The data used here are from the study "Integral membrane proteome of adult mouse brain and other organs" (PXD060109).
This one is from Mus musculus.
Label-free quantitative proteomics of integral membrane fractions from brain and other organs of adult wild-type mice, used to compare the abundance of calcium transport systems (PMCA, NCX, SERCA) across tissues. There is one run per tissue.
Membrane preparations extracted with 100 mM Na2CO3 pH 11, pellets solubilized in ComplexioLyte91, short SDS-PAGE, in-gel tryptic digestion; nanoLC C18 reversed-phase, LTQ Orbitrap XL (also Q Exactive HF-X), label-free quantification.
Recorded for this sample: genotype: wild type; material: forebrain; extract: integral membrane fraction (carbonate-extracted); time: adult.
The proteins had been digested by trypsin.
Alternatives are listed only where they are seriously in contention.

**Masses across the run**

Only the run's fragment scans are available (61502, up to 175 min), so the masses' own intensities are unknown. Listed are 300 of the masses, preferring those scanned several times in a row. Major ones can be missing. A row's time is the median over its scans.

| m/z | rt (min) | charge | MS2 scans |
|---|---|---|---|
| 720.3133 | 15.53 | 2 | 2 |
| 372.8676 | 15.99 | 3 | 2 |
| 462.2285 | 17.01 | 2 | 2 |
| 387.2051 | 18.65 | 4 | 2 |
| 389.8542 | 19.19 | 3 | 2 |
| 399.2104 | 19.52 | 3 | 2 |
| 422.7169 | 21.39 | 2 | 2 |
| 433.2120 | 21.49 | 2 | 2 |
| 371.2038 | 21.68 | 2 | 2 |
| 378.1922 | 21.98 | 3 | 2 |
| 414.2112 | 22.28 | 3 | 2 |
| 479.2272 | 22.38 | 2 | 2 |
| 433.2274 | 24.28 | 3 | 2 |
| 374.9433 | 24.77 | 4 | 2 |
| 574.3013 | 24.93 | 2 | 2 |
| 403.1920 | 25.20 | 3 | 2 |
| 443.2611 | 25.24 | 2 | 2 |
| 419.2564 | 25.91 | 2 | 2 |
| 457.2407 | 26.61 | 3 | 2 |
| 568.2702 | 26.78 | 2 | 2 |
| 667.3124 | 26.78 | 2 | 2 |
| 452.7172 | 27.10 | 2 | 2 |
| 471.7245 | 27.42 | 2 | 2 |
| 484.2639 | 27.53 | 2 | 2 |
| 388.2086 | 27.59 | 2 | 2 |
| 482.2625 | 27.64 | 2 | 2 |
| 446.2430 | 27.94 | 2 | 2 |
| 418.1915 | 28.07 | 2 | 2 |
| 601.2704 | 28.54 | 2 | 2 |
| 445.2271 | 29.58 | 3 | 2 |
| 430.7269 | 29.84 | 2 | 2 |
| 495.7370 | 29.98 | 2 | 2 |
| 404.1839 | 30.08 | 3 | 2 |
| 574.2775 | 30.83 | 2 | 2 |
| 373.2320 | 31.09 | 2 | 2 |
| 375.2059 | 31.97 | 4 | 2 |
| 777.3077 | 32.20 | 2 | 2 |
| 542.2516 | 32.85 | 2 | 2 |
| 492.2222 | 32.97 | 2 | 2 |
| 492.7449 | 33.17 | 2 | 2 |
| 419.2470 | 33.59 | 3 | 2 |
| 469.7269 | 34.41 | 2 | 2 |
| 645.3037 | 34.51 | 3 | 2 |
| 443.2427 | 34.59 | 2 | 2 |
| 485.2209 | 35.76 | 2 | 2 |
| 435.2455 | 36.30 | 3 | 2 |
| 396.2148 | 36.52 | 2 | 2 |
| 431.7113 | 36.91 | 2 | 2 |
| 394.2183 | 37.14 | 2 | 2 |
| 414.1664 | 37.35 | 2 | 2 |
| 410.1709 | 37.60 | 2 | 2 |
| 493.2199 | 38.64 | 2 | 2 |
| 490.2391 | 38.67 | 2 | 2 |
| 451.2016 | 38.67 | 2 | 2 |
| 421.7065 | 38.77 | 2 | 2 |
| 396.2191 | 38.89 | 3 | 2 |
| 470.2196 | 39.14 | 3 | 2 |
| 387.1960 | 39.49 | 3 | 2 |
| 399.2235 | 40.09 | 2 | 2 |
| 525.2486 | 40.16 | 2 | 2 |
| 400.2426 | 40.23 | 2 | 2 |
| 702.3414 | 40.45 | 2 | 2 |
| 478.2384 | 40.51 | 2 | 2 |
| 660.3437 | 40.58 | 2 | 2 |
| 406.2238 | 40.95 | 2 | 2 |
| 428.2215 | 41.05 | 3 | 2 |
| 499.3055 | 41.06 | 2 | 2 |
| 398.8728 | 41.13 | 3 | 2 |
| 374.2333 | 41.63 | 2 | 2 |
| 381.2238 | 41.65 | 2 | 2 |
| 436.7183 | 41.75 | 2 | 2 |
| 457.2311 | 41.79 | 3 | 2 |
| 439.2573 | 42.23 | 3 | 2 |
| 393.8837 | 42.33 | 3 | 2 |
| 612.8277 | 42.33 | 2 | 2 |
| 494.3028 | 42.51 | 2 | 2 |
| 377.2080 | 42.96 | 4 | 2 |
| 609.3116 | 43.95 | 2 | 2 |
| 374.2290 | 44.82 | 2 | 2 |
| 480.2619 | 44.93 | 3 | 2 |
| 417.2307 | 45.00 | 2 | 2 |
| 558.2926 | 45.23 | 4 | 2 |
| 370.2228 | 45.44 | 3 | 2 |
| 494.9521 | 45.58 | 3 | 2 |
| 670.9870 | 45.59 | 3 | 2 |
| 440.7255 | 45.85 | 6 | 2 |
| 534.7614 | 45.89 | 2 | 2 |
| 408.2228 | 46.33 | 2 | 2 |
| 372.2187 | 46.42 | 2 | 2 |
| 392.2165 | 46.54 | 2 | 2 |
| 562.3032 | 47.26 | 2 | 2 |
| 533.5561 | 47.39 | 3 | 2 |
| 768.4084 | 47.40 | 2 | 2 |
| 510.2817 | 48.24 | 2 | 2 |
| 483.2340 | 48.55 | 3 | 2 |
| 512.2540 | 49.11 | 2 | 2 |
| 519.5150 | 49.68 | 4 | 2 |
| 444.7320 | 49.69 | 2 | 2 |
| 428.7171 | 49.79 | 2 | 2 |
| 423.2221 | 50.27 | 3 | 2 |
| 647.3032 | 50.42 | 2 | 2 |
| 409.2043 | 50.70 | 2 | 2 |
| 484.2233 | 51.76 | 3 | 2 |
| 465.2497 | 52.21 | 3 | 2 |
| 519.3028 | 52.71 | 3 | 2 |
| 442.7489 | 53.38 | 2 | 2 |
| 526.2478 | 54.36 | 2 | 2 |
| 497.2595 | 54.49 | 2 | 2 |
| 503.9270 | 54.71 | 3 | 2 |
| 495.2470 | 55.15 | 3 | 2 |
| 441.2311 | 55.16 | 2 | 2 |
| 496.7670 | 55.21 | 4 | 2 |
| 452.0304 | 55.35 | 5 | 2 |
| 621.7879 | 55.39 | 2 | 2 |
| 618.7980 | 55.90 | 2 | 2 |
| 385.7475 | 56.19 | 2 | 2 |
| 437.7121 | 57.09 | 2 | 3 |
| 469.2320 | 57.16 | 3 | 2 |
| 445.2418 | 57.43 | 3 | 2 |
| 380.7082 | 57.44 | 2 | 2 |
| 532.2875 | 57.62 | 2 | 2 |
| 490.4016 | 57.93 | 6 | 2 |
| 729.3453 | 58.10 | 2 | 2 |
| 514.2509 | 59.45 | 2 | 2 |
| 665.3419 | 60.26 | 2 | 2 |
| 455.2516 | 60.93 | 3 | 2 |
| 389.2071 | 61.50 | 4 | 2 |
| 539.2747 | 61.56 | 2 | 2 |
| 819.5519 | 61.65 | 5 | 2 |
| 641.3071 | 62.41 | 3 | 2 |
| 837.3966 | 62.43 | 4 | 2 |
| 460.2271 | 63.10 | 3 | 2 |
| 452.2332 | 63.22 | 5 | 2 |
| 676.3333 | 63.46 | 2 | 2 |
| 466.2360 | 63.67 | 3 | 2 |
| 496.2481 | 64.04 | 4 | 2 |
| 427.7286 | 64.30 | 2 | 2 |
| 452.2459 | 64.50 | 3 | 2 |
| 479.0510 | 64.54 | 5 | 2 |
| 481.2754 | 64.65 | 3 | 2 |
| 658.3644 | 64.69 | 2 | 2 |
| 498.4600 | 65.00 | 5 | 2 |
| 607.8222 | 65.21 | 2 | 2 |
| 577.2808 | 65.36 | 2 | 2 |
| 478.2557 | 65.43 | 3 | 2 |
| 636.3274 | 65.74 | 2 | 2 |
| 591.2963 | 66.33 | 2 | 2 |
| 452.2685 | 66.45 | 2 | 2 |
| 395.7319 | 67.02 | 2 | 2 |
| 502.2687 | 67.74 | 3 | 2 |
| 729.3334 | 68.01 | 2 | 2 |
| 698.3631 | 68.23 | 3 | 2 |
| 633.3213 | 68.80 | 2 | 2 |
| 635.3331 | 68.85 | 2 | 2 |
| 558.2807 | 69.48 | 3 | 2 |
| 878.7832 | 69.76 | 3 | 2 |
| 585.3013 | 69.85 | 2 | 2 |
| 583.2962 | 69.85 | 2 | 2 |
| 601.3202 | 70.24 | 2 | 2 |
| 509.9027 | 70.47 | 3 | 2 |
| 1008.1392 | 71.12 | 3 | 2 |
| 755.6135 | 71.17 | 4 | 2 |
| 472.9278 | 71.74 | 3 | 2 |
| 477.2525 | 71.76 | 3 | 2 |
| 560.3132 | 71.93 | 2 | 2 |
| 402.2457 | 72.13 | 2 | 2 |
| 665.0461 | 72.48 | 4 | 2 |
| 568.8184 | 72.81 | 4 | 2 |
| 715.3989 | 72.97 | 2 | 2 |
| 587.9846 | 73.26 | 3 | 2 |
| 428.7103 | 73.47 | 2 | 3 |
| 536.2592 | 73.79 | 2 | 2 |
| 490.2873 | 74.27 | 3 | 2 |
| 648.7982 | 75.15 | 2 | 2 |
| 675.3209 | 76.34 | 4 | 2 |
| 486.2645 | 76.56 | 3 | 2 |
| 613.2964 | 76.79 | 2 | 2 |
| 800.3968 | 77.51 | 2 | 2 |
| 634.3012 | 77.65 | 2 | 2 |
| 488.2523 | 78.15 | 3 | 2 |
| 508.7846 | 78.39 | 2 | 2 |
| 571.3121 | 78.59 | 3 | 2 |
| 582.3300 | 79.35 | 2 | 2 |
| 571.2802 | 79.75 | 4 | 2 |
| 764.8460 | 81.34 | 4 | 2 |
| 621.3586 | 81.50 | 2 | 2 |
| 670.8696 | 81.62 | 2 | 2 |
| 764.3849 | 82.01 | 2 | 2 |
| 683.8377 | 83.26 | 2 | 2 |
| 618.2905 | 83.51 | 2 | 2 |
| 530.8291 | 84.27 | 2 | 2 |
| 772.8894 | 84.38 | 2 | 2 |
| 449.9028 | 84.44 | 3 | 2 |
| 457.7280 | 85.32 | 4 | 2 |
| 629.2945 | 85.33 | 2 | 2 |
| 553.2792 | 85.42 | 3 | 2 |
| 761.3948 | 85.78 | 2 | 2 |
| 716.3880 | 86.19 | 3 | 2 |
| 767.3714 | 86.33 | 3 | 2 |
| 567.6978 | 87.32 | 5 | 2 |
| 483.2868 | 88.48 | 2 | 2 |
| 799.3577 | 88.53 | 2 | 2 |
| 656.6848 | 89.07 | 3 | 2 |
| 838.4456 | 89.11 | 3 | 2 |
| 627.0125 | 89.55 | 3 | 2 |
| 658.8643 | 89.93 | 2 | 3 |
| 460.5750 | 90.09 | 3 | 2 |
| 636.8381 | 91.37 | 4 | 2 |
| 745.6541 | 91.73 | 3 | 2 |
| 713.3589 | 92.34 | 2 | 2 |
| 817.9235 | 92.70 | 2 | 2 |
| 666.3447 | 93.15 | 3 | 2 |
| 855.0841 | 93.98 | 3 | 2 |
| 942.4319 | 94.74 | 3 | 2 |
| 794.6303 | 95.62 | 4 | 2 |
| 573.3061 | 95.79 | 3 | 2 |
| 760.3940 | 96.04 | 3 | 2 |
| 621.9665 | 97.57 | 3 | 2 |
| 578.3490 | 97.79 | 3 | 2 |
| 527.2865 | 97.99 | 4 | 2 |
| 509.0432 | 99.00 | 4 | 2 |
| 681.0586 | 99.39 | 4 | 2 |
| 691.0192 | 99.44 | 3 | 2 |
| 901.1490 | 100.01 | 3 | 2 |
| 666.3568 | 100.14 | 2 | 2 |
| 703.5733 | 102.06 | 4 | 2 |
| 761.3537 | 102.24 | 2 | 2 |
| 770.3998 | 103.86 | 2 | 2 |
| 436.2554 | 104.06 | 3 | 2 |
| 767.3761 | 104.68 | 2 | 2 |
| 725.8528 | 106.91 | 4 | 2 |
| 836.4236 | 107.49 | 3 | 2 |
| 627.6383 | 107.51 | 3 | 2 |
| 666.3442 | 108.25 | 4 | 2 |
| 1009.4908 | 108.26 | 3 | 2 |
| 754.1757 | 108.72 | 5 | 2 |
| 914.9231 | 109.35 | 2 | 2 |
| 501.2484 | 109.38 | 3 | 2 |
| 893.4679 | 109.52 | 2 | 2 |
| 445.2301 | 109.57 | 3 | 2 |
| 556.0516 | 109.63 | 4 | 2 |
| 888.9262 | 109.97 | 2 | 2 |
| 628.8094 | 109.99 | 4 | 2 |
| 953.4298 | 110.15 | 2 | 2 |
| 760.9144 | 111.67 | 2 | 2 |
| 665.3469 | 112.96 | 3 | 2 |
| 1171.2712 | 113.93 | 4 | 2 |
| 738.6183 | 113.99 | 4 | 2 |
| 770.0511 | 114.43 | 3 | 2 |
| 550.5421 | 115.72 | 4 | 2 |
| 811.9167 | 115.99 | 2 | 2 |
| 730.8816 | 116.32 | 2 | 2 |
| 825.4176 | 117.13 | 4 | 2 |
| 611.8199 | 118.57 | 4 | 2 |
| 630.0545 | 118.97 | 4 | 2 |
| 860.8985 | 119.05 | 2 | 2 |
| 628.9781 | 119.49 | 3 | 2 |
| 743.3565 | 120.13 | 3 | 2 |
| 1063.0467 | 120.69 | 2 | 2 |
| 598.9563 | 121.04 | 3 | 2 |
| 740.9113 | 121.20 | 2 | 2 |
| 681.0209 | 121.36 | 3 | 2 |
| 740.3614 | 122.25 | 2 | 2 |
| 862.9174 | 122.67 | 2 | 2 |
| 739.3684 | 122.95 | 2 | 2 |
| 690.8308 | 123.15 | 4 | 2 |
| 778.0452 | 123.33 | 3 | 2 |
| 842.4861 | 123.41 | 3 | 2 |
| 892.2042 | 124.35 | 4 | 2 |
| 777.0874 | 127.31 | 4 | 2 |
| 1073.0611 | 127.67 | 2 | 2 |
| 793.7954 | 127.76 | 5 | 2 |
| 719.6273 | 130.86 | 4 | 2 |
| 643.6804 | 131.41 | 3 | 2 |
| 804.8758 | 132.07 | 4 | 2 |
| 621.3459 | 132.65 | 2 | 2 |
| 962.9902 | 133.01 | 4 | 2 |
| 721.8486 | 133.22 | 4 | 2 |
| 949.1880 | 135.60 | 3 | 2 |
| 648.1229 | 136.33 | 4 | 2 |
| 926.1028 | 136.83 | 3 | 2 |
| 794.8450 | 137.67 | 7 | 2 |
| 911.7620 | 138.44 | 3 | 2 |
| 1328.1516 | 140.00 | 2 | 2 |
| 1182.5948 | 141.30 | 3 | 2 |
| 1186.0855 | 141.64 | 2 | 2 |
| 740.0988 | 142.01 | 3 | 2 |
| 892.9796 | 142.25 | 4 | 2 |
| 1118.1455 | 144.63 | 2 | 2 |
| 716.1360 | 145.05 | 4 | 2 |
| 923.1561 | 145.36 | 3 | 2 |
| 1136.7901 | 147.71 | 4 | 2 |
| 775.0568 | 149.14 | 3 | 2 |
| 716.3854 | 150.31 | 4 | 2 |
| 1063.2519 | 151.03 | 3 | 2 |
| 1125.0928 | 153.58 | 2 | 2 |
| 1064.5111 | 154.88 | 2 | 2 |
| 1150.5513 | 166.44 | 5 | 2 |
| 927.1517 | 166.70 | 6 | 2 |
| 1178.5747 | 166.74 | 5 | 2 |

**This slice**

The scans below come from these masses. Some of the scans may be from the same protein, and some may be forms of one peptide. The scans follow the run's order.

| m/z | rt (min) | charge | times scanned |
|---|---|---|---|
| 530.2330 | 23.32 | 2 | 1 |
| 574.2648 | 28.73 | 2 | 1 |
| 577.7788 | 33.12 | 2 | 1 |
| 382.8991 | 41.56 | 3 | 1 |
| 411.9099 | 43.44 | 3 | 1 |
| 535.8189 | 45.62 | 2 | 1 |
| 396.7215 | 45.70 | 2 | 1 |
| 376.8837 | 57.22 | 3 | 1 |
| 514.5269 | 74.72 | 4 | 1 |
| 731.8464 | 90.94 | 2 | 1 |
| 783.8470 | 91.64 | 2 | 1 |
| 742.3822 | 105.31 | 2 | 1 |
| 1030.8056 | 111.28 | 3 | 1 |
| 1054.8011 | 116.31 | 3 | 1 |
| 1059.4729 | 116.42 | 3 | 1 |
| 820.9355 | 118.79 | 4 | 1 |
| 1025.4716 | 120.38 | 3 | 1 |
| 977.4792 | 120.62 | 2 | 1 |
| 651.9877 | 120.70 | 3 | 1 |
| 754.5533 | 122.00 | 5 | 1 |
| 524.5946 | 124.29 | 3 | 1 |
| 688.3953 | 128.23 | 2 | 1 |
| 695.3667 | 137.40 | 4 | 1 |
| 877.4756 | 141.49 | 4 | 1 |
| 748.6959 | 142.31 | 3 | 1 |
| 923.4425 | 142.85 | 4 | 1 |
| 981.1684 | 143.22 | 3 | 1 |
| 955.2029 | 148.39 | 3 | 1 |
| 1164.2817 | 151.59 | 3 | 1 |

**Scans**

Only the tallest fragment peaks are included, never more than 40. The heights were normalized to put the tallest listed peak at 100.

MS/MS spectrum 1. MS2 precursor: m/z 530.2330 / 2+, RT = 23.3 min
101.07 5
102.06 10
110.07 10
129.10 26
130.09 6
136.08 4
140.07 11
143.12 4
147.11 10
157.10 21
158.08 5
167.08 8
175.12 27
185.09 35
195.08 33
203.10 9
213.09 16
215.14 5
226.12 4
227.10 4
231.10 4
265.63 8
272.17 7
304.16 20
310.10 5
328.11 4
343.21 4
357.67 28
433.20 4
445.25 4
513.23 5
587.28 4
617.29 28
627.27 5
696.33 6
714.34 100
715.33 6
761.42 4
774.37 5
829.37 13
Rank 1: ETDPSPEER [99%]
Protein: Band 4.1-like protein 1 (Epb41l1, Q9Z2H5)
Peak annotations: 175.12: y(1) +R | 304.16: y(2) +E | 433.20: y(3) +E | 265.63: y(4)(2+) +P | 617.29: y(5) +S | 714.34: y(6) +P | 357.67: y(6)(2+) | 829.37: y(7) +D | 231.10: b(2) +ET | 513.23: y(4)-NH3 | 696.33: y(6)-H2O | 213.09: b(2)-H2O | 328.11: b(3)-H2O | 102.06: a(1) | 203.10: a(2) | 157.10: int. PS-CO | 167.08: int. PS-H2O | 185.09: int. PS | 227.10: int. PE

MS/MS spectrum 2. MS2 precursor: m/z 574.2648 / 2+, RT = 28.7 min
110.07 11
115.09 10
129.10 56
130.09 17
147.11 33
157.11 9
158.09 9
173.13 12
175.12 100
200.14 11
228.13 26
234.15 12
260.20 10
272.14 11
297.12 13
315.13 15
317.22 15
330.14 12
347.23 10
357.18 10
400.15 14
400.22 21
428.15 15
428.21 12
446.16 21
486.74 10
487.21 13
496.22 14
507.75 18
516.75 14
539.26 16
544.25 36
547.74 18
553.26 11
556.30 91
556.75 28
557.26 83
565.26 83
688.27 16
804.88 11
Rank 1: DRDWDRER [90%]
Protein: Band 4.1-like protein 1 (Epb41l1, Q9Z2H5)
Peak annotations: 175.12: y(1) +R | 516.75: y(7)(2+) | 272.14: b(2) +DR | 688.27: b(5) +DWD | 487.21: b(7)(2+) +RE | 157.11: y(1)-H2O | 158.09: y(1)-NH3 | 507.75: y(7)-H2O(2+) | 565.26: precursor-H2O(2+)

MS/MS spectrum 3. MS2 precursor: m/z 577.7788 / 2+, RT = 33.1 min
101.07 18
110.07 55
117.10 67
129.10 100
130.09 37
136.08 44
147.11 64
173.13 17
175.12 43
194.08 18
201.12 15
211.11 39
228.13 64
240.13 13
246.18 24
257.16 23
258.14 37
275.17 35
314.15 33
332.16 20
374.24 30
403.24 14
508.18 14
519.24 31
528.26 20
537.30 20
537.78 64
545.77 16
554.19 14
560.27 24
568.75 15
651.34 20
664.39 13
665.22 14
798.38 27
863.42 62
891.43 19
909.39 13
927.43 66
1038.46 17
Rank 1: VQEM[Oxidation]NYVQK [99%]
Protein: Long-chain-fatty-acid--CoA ligase 4 (Acsl4, Q9QUJ7)
Peak annotations: 147.11: y(1) +K | 275.17: y(2) +Q | 374.24: y(3) +V | 537.30: y(4) +Y | 651.34: y(5) +N | 798.38: y(6) +M[Oxidation] | 927.43: y(7) +E | 228.13: b(2) +VQ | 129.10: y(1)-H2O | 130.09: y(1)-NH3 | 257.16: y(2)-H2O | 258.14: y(2)-NH3 | 863.42: y(7)-CH4SO | 1038.46: y(8)-NH3 | 519.24: y(8)-H2O(2+) | 211.11: b(2)-NH3 | 554.19: int. EM[Oxidation]NY | 101.07: immonium Q | 136.08: immonium Y

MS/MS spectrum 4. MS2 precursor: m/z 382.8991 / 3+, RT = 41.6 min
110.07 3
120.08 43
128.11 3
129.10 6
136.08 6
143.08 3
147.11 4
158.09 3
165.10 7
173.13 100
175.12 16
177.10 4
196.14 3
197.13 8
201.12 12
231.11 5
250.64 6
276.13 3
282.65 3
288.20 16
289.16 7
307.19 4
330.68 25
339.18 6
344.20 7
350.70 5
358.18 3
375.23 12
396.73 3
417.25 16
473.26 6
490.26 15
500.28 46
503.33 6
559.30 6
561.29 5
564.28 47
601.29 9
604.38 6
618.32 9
Rank 1: QILSTTTVRK [90%]
Protein: Vesicular glutamate transporter 2 (Slc17a6, Q8BLE7)
Peak annotations: 147.11: y(1) +K | 503.33: y(4) +TVR | 604.38: y(5) +T | 396.73: y(7)(2+) +ST | 129.10: y(1)-H2O

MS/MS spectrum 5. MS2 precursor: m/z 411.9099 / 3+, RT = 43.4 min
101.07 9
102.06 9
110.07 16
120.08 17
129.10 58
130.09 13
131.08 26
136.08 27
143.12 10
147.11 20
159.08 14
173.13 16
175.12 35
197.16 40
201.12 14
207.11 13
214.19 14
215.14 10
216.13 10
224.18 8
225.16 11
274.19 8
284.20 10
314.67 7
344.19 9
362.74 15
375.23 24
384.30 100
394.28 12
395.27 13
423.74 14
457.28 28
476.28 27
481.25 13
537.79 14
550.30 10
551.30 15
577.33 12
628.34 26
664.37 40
Rank 1: SKQILSTTTVR [99%]
Protein: Vesicular glutamate transporter 2 (Slc17a6, Q8BLE7)
Peak annotations: 175.12: y(1) +R | 274.19: y(2) +V | 375.23: y(3) +T | 476.28: y(4) +T | 577.33: y(5) +T | 664.37: y(6) +S | 216.13: b(2) +SK | 344.19: b(3) +Q | 457.28: b(4) +I | 101.07: immonium Q

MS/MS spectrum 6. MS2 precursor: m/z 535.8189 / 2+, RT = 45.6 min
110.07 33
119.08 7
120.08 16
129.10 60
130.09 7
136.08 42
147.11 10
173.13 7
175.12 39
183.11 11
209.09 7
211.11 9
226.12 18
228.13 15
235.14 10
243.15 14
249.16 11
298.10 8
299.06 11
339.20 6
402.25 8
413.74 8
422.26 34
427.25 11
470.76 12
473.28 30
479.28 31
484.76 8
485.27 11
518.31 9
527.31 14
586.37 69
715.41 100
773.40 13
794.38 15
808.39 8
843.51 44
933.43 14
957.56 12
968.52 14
Rank 1: INKELANIR [99%]
Protein: AP-2 complex subunit alpha-1 (Ap2a1, P17426) (or a close relative)
Peak annotations: 175.12: y(1) +R | 402.25: y(3) +NI | 473.28: y(4) +A | 586.37: y(5) +L | 715.41: y(6) +E | 843.51: y(7) +K | 422.26: y(7)(2+) | 479.28: y(8)(2+) +N | 228.13: b(2) +IN | 485.27: b(4) +KE | 413.74: y(7)-NH3(2+) | 470.76: y(8)-NH3(2+) | 211.11: b(2)-NH3 | 339.20: b(3)-NH3 | 527.31: precursor-NH3(2+) | 243.15: int. NK

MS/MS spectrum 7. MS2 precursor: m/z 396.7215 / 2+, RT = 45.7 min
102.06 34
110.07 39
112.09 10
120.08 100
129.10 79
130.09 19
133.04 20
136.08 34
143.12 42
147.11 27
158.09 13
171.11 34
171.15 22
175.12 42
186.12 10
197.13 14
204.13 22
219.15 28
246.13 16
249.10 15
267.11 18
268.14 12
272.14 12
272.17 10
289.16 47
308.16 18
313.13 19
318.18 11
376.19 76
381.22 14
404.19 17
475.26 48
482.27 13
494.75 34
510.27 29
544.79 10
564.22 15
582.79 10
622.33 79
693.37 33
Rank 1: VAFVSGGR [99%]
Protein: Kalirin (Kalrn, A2CG49)
Peak annotations: 175.12: y(1) +R | 289.16: y(3) +GG | 376.19: y(4) +S | 475.26: y(5) +V | 622.33: y(6) +F | 693.37: y(7) +A | 171.11: b(2) +VA | 318.18: b(3) +F | 158.09: y(1)-NH3 | 272.14: y(3)-NH3 | 143.12: a(2) | 112.09: immonium R-NH3 | 120.08: immonium F

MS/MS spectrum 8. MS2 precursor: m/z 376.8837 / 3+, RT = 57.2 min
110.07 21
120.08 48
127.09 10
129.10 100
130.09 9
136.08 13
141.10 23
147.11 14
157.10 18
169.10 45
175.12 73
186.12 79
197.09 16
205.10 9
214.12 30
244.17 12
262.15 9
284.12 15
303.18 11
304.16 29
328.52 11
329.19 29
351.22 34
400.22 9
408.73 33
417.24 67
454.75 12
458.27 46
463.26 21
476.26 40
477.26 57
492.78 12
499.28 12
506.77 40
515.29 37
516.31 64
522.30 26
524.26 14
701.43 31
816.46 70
Rank 1: not identified

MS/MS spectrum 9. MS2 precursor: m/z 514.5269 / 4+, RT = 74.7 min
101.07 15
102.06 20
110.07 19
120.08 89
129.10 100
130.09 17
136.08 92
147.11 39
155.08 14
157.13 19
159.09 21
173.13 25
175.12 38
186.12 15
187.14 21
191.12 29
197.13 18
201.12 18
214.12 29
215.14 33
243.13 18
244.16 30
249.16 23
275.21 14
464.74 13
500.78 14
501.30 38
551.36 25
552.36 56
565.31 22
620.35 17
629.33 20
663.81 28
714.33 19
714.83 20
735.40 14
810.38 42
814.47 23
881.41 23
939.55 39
Rank 1: ETIELTEDGKPLEVPEKK [90%]
Protein: Vesicular glutamate transporter 2 (Slc17a6, Q8BLE7)
Peak annotations: 147.11: y(1) +K | 275.21: y(2) +K | 501.30: y(4) +PE | 939.55: y(8) | 620.35: y(11)(2+) +DGK | 735.40: y(13)(2+) +TE | 129.10: y(1)-H2O | 130.09: y(1)-NH3 | 102.06: a(1)

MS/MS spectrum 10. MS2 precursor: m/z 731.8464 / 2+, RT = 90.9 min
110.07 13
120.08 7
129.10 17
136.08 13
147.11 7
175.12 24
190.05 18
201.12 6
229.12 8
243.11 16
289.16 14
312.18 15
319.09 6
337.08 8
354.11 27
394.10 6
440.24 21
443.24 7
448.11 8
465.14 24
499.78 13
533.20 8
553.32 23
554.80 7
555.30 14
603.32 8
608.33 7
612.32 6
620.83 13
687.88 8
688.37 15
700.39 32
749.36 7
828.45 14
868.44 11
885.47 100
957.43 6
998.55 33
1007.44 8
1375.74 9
Rank 1: AC[Trioxidation]NQLGQFLQHR [90%]
Protein: AP-2 complex subunit alpha-1 (Ap2a1, P17426) (or a close relative)
Peak annotations: 175.12: y(1) +R | 312.18: y(2) +H | 440.24: y(3) +Q | 553.32: y(4) +L | 700.39: y(5) +F | 828.45: y(6) +Q | 885.47: y(7) +G | 443.24: y(7)(2+) | 998.55: y(8) +L | 499.78: y(8)(2+) | 620.83: y(10)(2+) +NQ | 337.08: b(3) +AC[Trioxidation]N | 465.14: b(4) +Q | 868.44: y(7)-NH3 | 555.30: y(9)-NH3(2+) | 612.32: y(10)-NH3(2+) | 448.11: b(4)-NH3 | 243.11: int. NQ | 394.10: int. C[Trioxidation]NQ | 110.07: immonium H | 120.08: immonium F

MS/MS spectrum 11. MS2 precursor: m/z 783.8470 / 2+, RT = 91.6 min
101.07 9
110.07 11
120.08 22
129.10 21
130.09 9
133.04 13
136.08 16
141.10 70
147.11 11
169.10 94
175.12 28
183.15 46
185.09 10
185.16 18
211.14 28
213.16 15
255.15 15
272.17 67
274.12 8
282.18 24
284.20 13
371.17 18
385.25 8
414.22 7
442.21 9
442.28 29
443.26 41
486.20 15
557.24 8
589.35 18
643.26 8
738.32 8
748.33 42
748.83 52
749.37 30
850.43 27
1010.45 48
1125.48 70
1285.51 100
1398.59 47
Rank 1: APLC[Carbamidomethyl]DC[Carbamidomethyl]TC[Carbamidomethyl]FGLPR [99%]
Protein: Vesicular glutamate transporter 2 (Slc17a6, Q8BLE7)
Peak annotations: 175.12: y(1) +R | 272.17: y(2) +P | 385.25: y(3) +L | 442.28: y(4) +G | 589.35: y(5) +F | 749.37: y(6) +C[Carbamidomethyl] | 850.43: y(7) +T | 1010.45: y(8) +C[Carbamidomethyl] | 1125.48: y(9) +D | 1285.51: y(10) +C[Carbamidomethyl] | 643.26: y(10)(2+) | 1398.59: y(11) +L | 748.33: y(12)(2+) +P | 169.10: b(2) +AP | 282.18: b(3) +L | 442.21: b(4) +C[Carbamidomethyl] | 557.24: b(5) +D | 255.15: y(2)-NH3 | 141.10: a(2) | 414.22: a(4) | 183.15: int. PL-CO | 211.14: int. PL | 274.12: int. LC[Carbamidomethyl] | 371.17: int. PLC[Carbamidomethyl] | 486.20: int. PLC[Carbamidomethyl]D | 120.08: immonium F | 133.04: immonium C(cam) | 748.83: y(12)(2+) iso1

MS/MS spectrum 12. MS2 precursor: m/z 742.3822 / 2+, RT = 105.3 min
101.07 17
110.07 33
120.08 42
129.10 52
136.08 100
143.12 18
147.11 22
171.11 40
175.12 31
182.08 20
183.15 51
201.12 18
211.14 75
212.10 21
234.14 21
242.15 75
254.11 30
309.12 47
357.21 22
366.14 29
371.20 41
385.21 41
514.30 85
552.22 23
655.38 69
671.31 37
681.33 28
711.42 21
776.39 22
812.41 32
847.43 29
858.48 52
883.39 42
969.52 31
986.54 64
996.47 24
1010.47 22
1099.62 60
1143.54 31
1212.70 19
Rank 1: GLAVFISDIRNC[Trioxidation]K [85%]; alternatively something unlisted [15%]
Protein: AP-2 complex subunit alpha-1 (Ap2a1, P17426) (or a close relative)
Peak annotations: 147.11: y(1) +K | 681.33: y(5) | 883.39: y(7) +SD | 996.47: y(8) +I | 1143.54: y(9) +F | 171.11: b(2) +GL | 242.15: b(3) +A | 129.10: y(1)-H2O | 143.12: a(2) | 120.08: immonium F

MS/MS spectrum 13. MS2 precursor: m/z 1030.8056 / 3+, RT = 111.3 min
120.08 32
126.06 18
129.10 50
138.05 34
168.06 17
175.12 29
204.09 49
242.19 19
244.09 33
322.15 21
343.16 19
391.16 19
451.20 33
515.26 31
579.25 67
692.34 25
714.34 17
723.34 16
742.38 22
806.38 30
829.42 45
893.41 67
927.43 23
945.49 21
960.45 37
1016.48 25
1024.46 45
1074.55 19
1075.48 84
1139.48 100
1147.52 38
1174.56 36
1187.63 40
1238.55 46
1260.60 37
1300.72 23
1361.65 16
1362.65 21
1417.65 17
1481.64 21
Rank 1: LKEAQNTC[Carbamidomethyl]AMLTTFNEVDMSNIQEM[Oxidation]R [99%]
Protein: Dihydrolipoyllysine-residue succinyltransferase component of 2-oxoglutarate dehydrogenase complex, mitochondrial (Dlst, Q9D2G2)
Peak annotations: 175.12: y(1) +R | 322.15: y(2) +M[Oxidation] | 451.20: y(3) +E | 579.25: y(4) +Q | 692.34: y(5) +I | 806.38: y(6) +N | 893.41: y(7) +S | 1024.46: y(8) +M | 1139.48: y(9) +D | 1238.55: y(10) +V | 1481.64: y(12) +NE | 242.19: b(2) +LK | 1016.48: b(9) | 1147.52: b(10) +M | 1260.60: b(11) +L | 1361.65: b(12) +T | 515.26: y(4)-CH4SO | 742.38: y(6)-CH4SO | 829.42: y(7)-CH4SO | 960.45: y(8)-CH4SO | 1075.48: y(9)-CH4SO | 927.43: b(8)-H2O | 723.34: b(13)-NH3(2+) | 244.09: int. NE | 343.16: int. NEV | 391.16: int. FNE | 120.08: immonium F | 1362.65: b(12) iso1

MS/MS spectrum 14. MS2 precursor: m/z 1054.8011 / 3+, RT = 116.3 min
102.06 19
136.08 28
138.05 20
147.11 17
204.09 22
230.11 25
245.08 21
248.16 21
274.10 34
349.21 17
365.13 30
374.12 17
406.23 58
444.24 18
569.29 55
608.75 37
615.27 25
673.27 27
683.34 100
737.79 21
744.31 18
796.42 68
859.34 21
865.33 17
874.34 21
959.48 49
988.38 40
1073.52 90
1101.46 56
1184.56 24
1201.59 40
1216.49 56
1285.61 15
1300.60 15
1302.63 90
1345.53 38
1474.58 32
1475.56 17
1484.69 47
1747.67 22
Rank 1: C[Carbamidomethyl]GFIHEDELDEETGDITQNYINYGTTK [99%]
Protein: Vesicular glutamate transporter 2 (Slc17a6, Q8BLE7)
Peak annotations: 147.11: y(1) +K | 248.16: y(2) +T | 349.21: y(3) +T | 406.23: y(4) +G | 569.29: y(5) +Y | 683.34: y(6) +N | 796.42: y(7) +I | 959.48: y(8) +Y | 1073.52: y(9) +N | 1201.59: y(10) +Q | 1302.63: y(11) +T | 365.13: b(3) +C[Carbamidomethyl]GF | 615.27: b(5) +IH | 744.31: b(6) +E | 859.34: b(7) +D | 988.38: b(8) +E | 1101.46: b(9) +L | 1216.49: b(10) +D | 608.75: b(10)(2+) | 1345.53: b(11) +E | 673.27: b(11)(2+) | 1474.58: b(12) +E | 737.79: b(12)(2+) | 1747.67: b(15) +TGD | 874.34: b(15)(2+) | 1184.56: y(10)-NH3 | 1285.61: y(11)-NH3 | 865.33: b(15)-H2O(2+) | 230.11: int. TQ | 245.08: int. ED | 274.10: int. TGD | 374.12: int. EDE | 102.06: immonium E | 136.08: immonium Y

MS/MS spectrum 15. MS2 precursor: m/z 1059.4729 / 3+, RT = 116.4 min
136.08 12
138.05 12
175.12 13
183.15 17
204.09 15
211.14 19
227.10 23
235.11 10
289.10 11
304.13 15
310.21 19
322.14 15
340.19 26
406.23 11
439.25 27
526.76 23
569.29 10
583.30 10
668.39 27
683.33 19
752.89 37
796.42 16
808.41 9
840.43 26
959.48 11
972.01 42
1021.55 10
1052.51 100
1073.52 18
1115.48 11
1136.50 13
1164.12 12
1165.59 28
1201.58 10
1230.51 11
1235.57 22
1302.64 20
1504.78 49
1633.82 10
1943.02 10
Rank 1: C[Propionamide]GFIHEDELDEETGDITQNYINYGTTK [35%]; alternatively something unlisted [65%]
Protein: Vesicular glutamate transporter 2 (Slc17a6, Q8BLE7), if the peptide is right
Peak annotations: 406.23: y(4) | 569.29: y(5) +Y | 683.33: y(6) +N | 796.42: y(7) +I | 959.48: y(8) +Y | 1073.52: y(9) +N | 1201.58: y(10) +Q | 1302.64: y(11) +T | 1115.48: b(9) | 1230.51: b(10) +D | 136.08: immonium Y

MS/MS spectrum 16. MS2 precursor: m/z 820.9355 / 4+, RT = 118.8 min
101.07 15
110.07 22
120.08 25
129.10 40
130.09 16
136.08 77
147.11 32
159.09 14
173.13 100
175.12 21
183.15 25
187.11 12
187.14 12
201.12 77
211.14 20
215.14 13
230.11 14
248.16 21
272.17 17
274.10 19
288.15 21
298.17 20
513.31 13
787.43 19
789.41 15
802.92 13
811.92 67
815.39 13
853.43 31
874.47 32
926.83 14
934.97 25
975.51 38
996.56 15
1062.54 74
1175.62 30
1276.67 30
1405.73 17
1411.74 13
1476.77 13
Rank 1: SLSPIIGKDVLTSTYGATAETLSTSTTTHVTK [90%]
Protein: Band 4.1-like protein 1 (Epb41l1, Q9Z2H5)
Peak annotations: 147.11: y(1) +K | 248.16: y(2) +T | 787.43: y(7) | 874.47: y(8) +S | 975.51: y(9) +T | 1062.54: y(10) +S | 1175.62: y(11) +L | 1276.67: y(12) +T | 1405.73: y(13) +E | 1476.77: y(14) +A | 789.41: y(15)(2+) +T | 853.43: y(17)(2+) +GA | 934.97: y(18)(2+) +Y | 201.12: b(2) +SL | 288.15: b(3) +S | 129.10: y(1)-H2O | 130.09: y(1)-NH3 | 173.13: a(2) | 183.15: int. PI-CO | 187.14: int. LT-CO | 211.14: int. PI | 215.14: int. LT | 230.11: int. GAT | 298.17: int. LSP | 110.07: immonium H | 136.08: immonium Y

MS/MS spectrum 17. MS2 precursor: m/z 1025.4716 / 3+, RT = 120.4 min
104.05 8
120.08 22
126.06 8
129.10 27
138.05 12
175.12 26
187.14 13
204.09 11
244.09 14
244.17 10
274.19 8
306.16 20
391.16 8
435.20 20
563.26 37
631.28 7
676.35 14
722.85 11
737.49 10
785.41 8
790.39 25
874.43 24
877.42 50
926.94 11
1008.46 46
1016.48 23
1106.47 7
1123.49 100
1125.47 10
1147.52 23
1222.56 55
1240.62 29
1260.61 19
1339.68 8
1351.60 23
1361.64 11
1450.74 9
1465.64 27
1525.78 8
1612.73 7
Compared with scan 13, the neutral mass is about 16.00 Da lighter. Shared peaks include scan 13's b(9), b(10), b(11), b(12) and y(1). Shifted by that mass: scan 13's y(2) to 306.16, y(3) to 435.20, y(4) to 563.26, y(5) to 676.35, y(6) to 790.39.
Rank 1: LKEAQNTC[Carbamidomethyl]AMLTTFNEVDMSNIQEMR [98%]
Protein: Dihydrolipoyllysine-residue succinyltransferase component of 2-oxoglutarate dehydrogenase complex, mitochondrial (Dlst, Q9D2G2)
Peak annotations: 175.12: y(1) +R | 306.16: y(2) +M | 435.20: y(3) +E | 563.26: y(4) +Q | 676.35: y(5) +I | 790.39: y(6) +N | 877.42: y(7) +S | 1008.46: y(8) +M | 1123.49: y(9) +D | 1222.56: y(10) +V | 1351.60: y(11) +E | 1465.64: y(12) +N | 785.41: b(7) | 1016.48: b(9) +C[Carbamidomethyl]A | 1147.52: b(10) +M | 1260.61: b(11) +L | 1361.64: b(12) +T | 926.94: b(16)(2+) | 722.85: b(13)-H2O(2+) | 244.09: int. NE | 391.16: int. FNE | 104.05: immonium M | 120.08: immonium F

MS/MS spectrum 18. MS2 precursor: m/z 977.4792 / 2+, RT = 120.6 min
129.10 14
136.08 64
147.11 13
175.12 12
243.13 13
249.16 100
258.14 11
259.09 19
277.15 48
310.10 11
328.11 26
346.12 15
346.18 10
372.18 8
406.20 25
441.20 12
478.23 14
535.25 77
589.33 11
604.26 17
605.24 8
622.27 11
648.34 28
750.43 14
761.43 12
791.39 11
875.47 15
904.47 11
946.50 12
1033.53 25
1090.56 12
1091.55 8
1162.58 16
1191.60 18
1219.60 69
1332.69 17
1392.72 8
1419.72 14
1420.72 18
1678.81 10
Rank 1: YIEESIGESANLLGAMEK [99%]
Protein: Vesicular glutamate transporter 2 (Slc17a6, Q8BLE7)
Peak annotations: 147.11: y(1) +K | 478.23: y(4) +AME | 535.25: y(5) +G | 648.34: y(6) +L | 761.43: y(7) +L | 875.47: y(8) +N | 946.50: y(9) +A | 1033.53: y(10) +S | 1162.58: y(11) +E | 1219.60: y(12) +G | 1332.69: y(13) +I | 277.15: b(2) +YI | 406.20: b(3) +E | 622.27: b(5) +ES | 1678.81: b(16) | 129.10: y(1)-H2O | 258.14: y(2)-H2O | 604.26: b(5)-H2O | 249.16: a(2) | 243.13: int. IE | 259.09: int. EE | 328.11: int. EES-H2O | 346.12: int. EES | 372.18: int. IEE | 136.08: immonium Y

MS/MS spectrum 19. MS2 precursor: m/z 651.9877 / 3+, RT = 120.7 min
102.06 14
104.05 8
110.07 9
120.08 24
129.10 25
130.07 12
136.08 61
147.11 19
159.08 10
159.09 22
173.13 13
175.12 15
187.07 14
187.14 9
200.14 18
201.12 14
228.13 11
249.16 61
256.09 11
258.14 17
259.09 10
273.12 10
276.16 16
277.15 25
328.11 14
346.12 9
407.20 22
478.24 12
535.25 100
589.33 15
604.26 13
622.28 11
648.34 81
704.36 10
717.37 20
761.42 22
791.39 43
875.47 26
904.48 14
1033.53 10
The same neutral mass as scan 18, in a different charge state and at about the same time. The peaks in common include that scan's b(2), y(1), y(4), y(5), y(6), y(7), y(8) and y(10).
Rank 1: YIEESIGESANLLGAMEK [99%]
Protein: Vesicular glutamate transporter 2 (Slc17a6, Q8BLE7)
Peak annotations: 147.11: y(1) +K | 276.16: y(2) +E | 407.20: y(3) +M | 478.24: y(4) +A | 535.25: y(5) +G | 648.34: y(6) +L | 761.42: y(7) +L | 875.47: y(8) +N | 1033.53: y(10) +SA | 277.15: b(2) +YI | 129.10: y(1)-H2O | 258.14: y(2)-H2O | 604.26: b(5)-H2O | 249.16: a(2) | 159.08: int. SA | 173.13: int. SI-CO | 187.07: int. GE | 200.14: int. NL-CO | 201.12: int. SI | 228.13: int. NL | 259.09: int. EE | 273.12: int. SAN | 328.11: int. EES-H2O | 346.12: int. EES | 102.06: immonium E | 104.05: immonium M | 136.08: immonium Y

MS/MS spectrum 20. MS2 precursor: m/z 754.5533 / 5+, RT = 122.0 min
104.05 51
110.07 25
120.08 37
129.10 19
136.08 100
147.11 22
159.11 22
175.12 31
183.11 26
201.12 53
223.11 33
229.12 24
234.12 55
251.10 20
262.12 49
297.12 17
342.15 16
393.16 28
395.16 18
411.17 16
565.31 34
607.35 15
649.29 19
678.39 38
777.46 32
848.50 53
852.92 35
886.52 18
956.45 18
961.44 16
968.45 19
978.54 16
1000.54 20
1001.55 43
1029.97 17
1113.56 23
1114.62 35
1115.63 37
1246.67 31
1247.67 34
Rank 1: EVMSVSYASTNLEWLHGC[Carbamidomethyl]PPPYHTFEEPTYVK [60%]; alternatively something unlisted [40%]
Protein: Cytochrome c oxidase subunit 1 (Mtco1, P00397), if the peptide is right
Peak annotations: 147.11: y(1) +K | 607.35: y(5) | 1113.56: y(9) | 852.92: y(14)(2+) | 961.44: y(16)(2+) +GC[Carbamidomethyl] | 1029.97: y(17)(2+) +H | 229.12: b(2) +EV | 129.10: y(1)-H2O | 342.15: b(3)-H2O | 201.12: a(2) | 104.05: immonium M | 110.07: immonium H | 120.08: immonium F | 136.08: immonium Y

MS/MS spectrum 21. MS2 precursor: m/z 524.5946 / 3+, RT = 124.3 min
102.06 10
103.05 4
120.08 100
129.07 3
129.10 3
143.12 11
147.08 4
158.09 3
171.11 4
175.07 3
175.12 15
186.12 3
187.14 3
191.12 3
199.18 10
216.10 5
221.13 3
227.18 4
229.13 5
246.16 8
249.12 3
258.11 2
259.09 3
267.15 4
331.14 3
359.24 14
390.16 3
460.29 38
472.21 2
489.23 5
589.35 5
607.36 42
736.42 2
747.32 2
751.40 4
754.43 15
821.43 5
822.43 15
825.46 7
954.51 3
Rank 1: SSTNVEEAFFTLAR [99%]
Protein: Ras-related protein Rab-8B (Rab8b, P61028)
Peak annotations: 175.12: y(1) +R | 246.16: y(2) +A | 359.24: y(3) +L | 460.29: y(4) +T | 607.36: y(5) +F | 754.43: y(6) +F | 825.46: y(7) +A | 954.51: y(8) +E | 175.07: b(2) +SS | 390.16: b(4) +TN | 489.23: b(5) +V | 747.32: b(7) +EE | 158.09: y(1)-NH3 | 229.13: y(2)-NH3 | 589.35: y(5)-H2O | 736.42: y(6)-H2O | 258.11: b(3)-H2O | 472.21: b(5)-NH3 | 147.08: a(2) | 216.10: int. TN | 221.13: int. FT-CO | 249.12: int. FT | 259.09: int. EE | 102.06: immonium E | 120.08: immonium F

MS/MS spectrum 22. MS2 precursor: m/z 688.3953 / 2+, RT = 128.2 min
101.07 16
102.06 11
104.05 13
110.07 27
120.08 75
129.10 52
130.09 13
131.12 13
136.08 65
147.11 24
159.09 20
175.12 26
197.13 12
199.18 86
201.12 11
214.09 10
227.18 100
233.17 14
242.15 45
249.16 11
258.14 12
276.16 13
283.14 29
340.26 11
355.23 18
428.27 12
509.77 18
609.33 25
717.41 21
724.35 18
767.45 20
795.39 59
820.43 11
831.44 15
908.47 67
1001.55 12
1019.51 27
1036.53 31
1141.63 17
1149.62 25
Rank 1: LLIQLADSFVEK [99%]
Protein: Kalirin (Kalrn, A2CG49)
Peak annotations: 147.11: y(1) +K | 276.16: y(2) +E | 609.33: y(5) +SFV | 724.35: y(6) +D | 795.39: y(7) +A | 908.47: y(8) +L | 1036.53: y(9) +Q | 1149.62: y(10) +I | 227.18: b(2) +LL | 340.26: b(3) +I | 129.10: y(1)-H2O | 130.09: y(1)-NH3 | 258.14: y(2)-H2O | 1019.51: y(9)-NH3 | 509.77: y(9)-H2O(2+) | 199.18: a(2) | 242.15: int. IQ | 355.23: int. LIQ | 101.07: immonium Q | 102.06: immonium E | 120.08: immonium F

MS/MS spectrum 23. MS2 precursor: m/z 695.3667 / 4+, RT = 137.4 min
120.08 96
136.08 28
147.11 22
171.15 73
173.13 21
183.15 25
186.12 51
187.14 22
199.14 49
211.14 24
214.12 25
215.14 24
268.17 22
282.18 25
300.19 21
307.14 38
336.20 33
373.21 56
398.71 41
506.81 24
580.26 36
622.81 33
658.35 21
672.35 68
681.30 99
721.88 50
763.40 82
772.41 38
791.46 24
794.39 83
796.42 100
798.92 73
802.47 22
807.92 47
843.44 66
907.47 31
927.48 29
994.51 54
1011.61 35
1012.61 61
Rank 1: VVHLLNDQHMGVVTAAVSLITC[Carbamidomethyl]LC[Carbamidomethyl]K [99%]
Protein: AP-2 complex subunit alpha-1 (Ap2a1, P17426)
Peak annotations: 147.11: y(1) +K | 307.14: y(2) +C[Carbamidomethyl] | 580.26: y(4) +C[Carbamidomethyl]L | 681.30: y(5) +T | 794.39: y(6) +I | 907.47: y(7) +L | 994.51: y(8) +S | 199.14: b(2) +VV | 336.20: b(3) +H | 622.81: b(11)(2+) | 672.35: b(12)(2+) +V | 721.88: b(13)(2+) +V | 772.41: b(14)(2+) +T | 807.92: b(15)(2+) +A | 843.44: b(16)(2+) +A | 763.40: b(14)-H2O(2+) | 798.92: b(15)-H2O(2+) | 927.48: b(18)-H2O(2+) | 171.15: a(2) | 187.14: int. IT-CO | 215.14: int. IT | 282.18: int. VVT-H2O | 300.19: int. VVT

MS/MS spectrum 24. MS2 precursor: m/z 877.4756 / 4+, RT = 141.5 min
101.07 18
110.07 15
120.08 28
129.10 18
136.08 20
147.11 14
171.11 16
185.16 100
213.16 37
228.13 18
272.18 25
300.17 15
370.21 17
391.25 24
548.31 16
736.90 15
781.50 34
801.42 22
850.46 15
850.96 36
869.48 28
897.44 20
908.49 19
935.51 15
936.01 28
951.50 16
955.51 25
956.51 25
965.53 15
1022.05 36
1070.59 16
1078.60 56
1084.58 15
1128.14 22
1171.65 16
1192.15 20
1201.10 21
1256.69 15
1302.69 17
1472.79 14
Rank 1: VAAQVDGGAQVQQVLNIEC[Carbamidomethyl]LRDFLTPPLLSVR [90%]
Protein: AP-2 complex subunit alpha-1 (Ap2a1, P17426)
Peak annotations: 781.50: y(7) | 391.25: y(7)(2+) | 908.49: y(15)(2+) | 1022.05: y(17)(2+) +NI | 1078.60: y(18)(2+) +L | 1128.14: y(19)(2+) +V | 1192.15: y(20)(2+) +Q | 171.11: b(2) +VA | 370.21: b(4) +AQ | 897.44: b(10) | 956.51: y(16)-NH3(2+) | 101.07: immonium Q | 120.08: immonium F

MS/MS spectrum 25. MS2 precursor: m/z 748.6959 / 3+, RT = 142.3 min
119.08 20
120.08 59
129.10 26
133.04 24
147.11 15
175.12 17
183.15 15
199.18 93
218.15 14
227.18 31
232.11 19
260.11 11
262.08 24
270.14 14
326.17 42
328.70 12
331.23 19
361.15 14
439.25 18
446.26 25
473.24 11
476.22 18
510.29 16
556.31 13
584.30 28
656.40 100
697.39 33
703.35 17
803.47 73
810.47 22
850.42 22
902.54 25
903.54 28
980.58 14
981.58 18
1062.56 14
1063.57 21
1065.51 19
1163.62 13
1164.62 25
Rank 1: FDATQAFVGELSQFNIWDR [90%]
Protein: Neuronal pentraxin-2 (Nptx2, O70340)
Peak annotations: 175.12: y(1) +R | 476.22: y(3) +WD | 703.35: y(5) +NI | 850.42: y(6) +F | 1065.51: y(8) +SQ | 120.08: immonium F

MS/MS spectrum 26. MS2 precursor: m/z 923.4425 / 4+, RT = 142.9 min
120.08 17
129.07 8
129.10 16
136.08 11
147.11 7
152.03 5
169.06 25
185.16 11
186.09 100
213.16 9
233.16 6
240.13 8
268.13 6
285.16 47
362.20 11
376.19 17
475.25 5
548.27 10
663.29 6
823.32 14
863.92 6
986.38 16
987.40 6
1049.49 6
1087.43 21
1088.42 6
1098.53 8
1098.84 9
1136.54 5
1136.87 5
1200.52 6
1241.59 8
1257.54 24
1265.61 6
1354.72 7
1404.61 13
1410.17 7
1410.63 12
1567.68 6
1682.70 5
Rank 1: GQVLFDLVC[Carbamidomethyl]EHLNLLEKDYFGLTYC[Carbamidomethyl]DADSQK [99%]
Protein: a variant or close relative of Band 4.1-like protein 1 (Epb41l1, Q9Z2H5)
Peak annotations: 147.11: y(1) +K | 362.20: y(3) +SQ | 548.27: y(5) +AD | 663.29: y(6) +D | 823.32: y(7) +C[Carbamidomethyl] | 986.38: y(8) +Y | 1087.43: y(9) +T | 1200.52: y(10) +L | 1257.54: y(11) +G | 1404.61: y(12) +F | 1567.68: y(13) +Y | 1682.70: y(14) +D | 1265.61: y(21)(2+) | 1049.49: y(26)(3+) | 1098.53: y(27)(3+) +F | 186.09: b(2) +GQ | 285.16: b(3) +V | 129.10: y(1)-H2O | 169.06: b(2)-NH3 | 268.13: b(3)-NH3 | 185.16: int. VL-CO | 213.16: int. VL | 376.19: int. LFD | 475.25: int. VLFD | 120.08: immonium F | 136.08: immonium Y

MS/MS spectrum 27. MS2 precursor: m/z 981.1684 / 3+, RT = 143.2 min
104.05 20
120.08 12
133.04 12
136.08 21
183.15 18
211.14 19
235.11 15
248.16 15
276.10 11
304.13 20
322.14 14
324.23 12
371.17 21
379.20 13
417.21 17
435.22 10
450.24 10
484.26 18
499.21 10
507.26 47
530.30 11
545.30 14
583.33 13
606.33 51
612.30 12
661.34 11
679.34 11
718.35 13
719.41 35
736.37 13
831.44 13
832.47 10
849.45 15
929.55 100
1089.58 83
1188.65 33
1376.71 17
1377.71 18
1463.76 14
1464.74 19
Rank 1: YASILMGISDGVGTLSGMVC[Carbamidomethyl]PIIVGAMTK [99%]
Protein: Vesicular glutamate transporter 2 (Slc17a6, Q8BLE7)
Peak annotations: 248.16: y(2) +TK | 379.20: y(3) +M | 450.24: y(4) +A | 507.26: y(5) +G | 606.33: y(6) +V | 719.41: y(7) +I | 929.55: y(9) +PI | 1089.58: y(10) +C[Carbamidomethyl] | 545.30: y(10)(2+) | 1188.65: y(11) +V | 1376.71: y(13) +GM | 1463.76: y(14) +S | 235.11: b(2) +YA | 322.14: b(3) +S | 435.22: b(4) +I | 679.34: b(6) +LM | 736.37: b(7) +G | 849.45: b(8) +I | 304.13: b(3)-H2O | 417.21: b(4)-H2O | 530.30: b(5)-H2O | 661.34: b(6)-H2O | 718.35: b(7)-H2O | 831.44: b(8)-H2O | 183.15: int. PI-CO | 211.14: int. PI | 276.10: int. SGM | 324.23: int. PII | 371.17: int. C[Carbamidomethyl]PI | 484.26: int. C[Carbamidomethyl]PII | 104.05: immonium M | 133.04: immonium C(cam) | 136.08: immonium Y | 1377.71: y(13) iso1

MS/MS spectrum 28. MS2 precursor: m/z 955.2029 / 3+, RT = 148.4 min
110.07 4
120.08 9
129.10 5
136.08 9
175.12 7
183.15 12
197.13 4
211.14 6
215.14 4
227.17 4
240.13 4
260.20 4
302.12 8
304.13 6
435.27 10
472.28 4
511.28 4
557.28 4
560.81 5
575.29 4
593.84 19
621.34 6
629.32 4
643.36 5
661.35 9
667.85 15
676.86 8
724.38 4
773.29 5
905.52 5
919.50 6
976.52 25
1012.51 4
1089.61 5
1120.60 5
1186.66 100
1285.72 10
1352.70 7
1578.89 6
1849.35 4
Rank 1: VGM[Oxidation]LSAVPHLVMTIIVPIGGQIADFLR [99%]
Protein: Vesicular glutamate transporter 2 (Slc17a6, Q8BLE7)
Peak annotations: 175.12: y(1) +R | 435.27: y(3) +FL | 621.34: y(5) +AD | 919.50: y(8) +GQI | 976.52: y(9) +G | 1089.61: y(10) +I | 1186.66: y(11) +P | 593.84: y(11)(2+) | 1285.72: y(12) +V | 643.36: y(12)(2+) | 304.13: b(3) +VGM[Oxidation] | 575.29: b(6) +LSA | 511.28: b(10)(2+) | 560.81: b(11)(2+) +V | 1352.70: b(13) +MT | 676.86: b(13)(2+) | 240.13: b(3)-CH4SO | 557.28: b(6)-H2O | 667.85: b(13)-H2O(2+) | 724.38: b(14)-H2O(2+) | 129.10: a(2) | 183.15: int. PI-CO | 197.13: int. VP | 211.14: int. PI | 215.14: int. TI | 110.07: immonium H | 120.08: immonium F

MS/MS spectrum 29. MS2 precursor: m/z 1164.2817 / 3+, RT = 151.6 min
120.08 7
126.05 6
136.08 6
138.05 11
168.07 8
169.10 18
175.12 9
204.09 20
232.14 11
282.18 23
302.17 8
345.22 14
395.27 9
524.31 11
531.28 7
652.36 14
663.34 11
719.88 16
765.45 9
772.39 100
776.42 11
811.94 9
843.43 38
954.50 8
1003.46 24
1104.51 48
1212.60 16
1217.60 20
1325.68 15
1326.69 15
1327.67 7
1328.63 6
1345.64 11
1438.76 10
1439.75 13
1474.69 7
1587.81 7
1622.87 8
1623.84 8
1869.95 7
Rank 1: LGSNPLLQMEELLLAPALLEQLTC[Carbamidomethyl]APGSGELGR [99%]
Protein: ATP-binding cassette sub-family A member 2 (Abca2, P41234)
Peak annotations: 175.12: y(1) +R | 232.14: y(2) +G | 345.22: y(3) +L | 531.28: y(5) +GE | 772.39: y(8) +PGS | 843.43: y(9) +A | 1003.46: y(10) +C[Carbamidomethyl] | 1104.51: y(11) +T | 1217.60: y(12) +L | 1345.64: y(13) +Q | 1474.69: y(14) +E | 954.50: b(9) | 1212.60: b(11) +EE | 1325.68: b(12) +L | 1438.76: b(13) +L | 1622.87: b(15) +LA | 1328.63: y(13)-NH3 | 169.10: int. AP | 282.18: int. LAP | 395.27: int. LLAP | 524.31: int. PALLE | 652.36: int. PALLEQ | 1326.69: b(12) iso1

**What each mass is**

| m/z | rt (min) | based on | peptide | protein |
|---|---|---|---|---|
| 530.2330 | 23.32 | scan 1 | ETDPSPEER | Epb41l1 |
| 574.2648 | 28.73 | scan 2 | DRDWDRER | Epb41l1 |
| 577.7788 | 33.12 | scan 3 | VQEM[Oxidation]NYVQK | Acsl4 |
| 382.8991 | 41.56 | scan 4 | QILSTTTVRK | Slc17a6 |
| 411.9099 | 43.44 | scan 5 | SKQILSTTTVR | Slc17a6 |
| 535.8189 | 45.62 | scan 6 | INKELANIR | Ap2a1 (or a close relative) |
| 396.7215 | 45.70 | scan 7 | VAFVSGGR | Kalrn |
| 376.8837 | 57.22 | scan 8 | unknown | - |
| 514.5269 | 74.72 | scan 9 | ETIELTEDGKPLEVPEKK | Slc17a6 |
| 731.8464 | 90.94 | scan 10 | AC[Trioxidation]NQLGQFLQHR | Ap2a1 (or a close relative) |
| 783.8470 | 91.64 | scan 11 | APLC[Carbamidomethyl]DC[Carbamidomethyl]TC[Carbamidomethyl]FGLPR | Slc17a6 |
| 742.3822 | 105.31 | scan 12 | GLAVFISDIRNC[Trioxidation]K | Ap2a1 (or a close relative) |
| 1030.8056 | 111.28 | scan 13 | LKEAQNTC[Carbamidomethyl]AMLTTFNEVDMSNIQEM[Oxidation]R | Dlst |
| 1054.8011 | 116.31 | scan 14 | C[Carbamidomethyl]GFIHEDELDEETGDITQNYINYGTTK | Slc17a6 |
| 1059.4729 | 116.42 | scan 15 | C[Propionamide]GFIHEDELDEETGDITQNYINYGTTK (only a guess) | Slc17a6, if the peptide is right |
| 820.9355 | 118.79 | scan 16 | SLSPIIGKDVLTSTYGATAETLSTSTTTHVTK | Epb41l1 |
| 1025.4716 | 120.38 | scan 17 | LKEAQNTC[Carbamidomethyl]AMLTTFNEVDMSNIQEMR | Dlst |
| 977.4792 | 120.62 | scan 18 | YIEESIGESANLLGAMEK | Slc17a6 |
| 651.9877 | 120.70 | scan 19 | YIEESIGESANLLGAMEK | Slc17a6 |
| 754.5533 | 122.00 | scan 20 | EVMSVSYASTNLEWLHGC[Carbamidomethyl]PPPYHTFEEPTYVK (uncertain) | Mtco1, if the peptide is right |
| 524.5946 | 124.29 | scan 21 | SSTNVEEAFFTLAR | Rab8b |
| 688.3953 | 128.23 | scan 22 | LLIQLADSFVEK | Kalrn |
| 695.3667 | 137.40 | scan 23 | VVHLLNDQHMGVVTAAVSLITC[Carbamidomethyl]LC[Carbamidomethyl]K | Ap2a1 |
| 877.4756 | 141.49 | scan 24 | VAAQVDGGAQVQQVLNIEC[Carbamidomethyl]LRDFLTPPLLSVR | Ap2a1 |
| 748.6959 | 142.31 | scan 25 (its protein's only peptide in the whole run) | FDATQAFVGELSQFNIWDR | Nptx2 (rests on one peptide) |
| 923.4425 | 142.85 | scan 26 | GQVLFDLVC[Carbamidomethyl]EHLNLLEKDYFGLTYC[Carbamidomethyl]DADSQK | a variant or close relative of Epb41l1 |
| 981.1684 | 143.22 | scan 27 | YASILMGISDGVGTLSGMVC[Carbamidomethyl]PIIVGAMTK | Slc17a6 |
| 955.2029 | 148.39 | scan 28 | VGM[Oxidation]LSAVPHLVMTIIVPIGGQIADFLR | Slc17a6 |
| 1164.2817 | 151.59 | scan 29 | LGSNPLLQMEELLLAPALLEQLTC[Carbamidomethyl]APGSGELGR | Abca2 |

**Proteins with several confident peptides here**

- Scans 1, 2, 16 and 26: 4 peptides of Band 4.1-like protein 1 (Epb41l1, Q9Z2H5) or of its close relatives.
- Scans 4, 5, 9, 11, 14, 18, 19, 27 and 28: 8 peptides of Vesicular glutamate transporter 2 (Slc17a6, Q8BLE7). These scans cover residues 39-69, 281-298, 348-386, 441-469 and 516-542 of its 582 residues. Scan 15 may belong here too.
- Scans 6, 10, 12, 23 and 24: 5 peptides of AP-2 complex subunit alpha-1 (Ap2a1, P17426). These scans cover residues 12-24, 33-41, 192-216, 330-341 and 812-843 of its 977 residues. 3 of the peptides could also come from a close relative.
- Scans 7 and 22: 2 peptides of Kalirin (Kalrn, A2CG49). These scans cover residues 25-32 and 1163-1174 of its 2964 residues.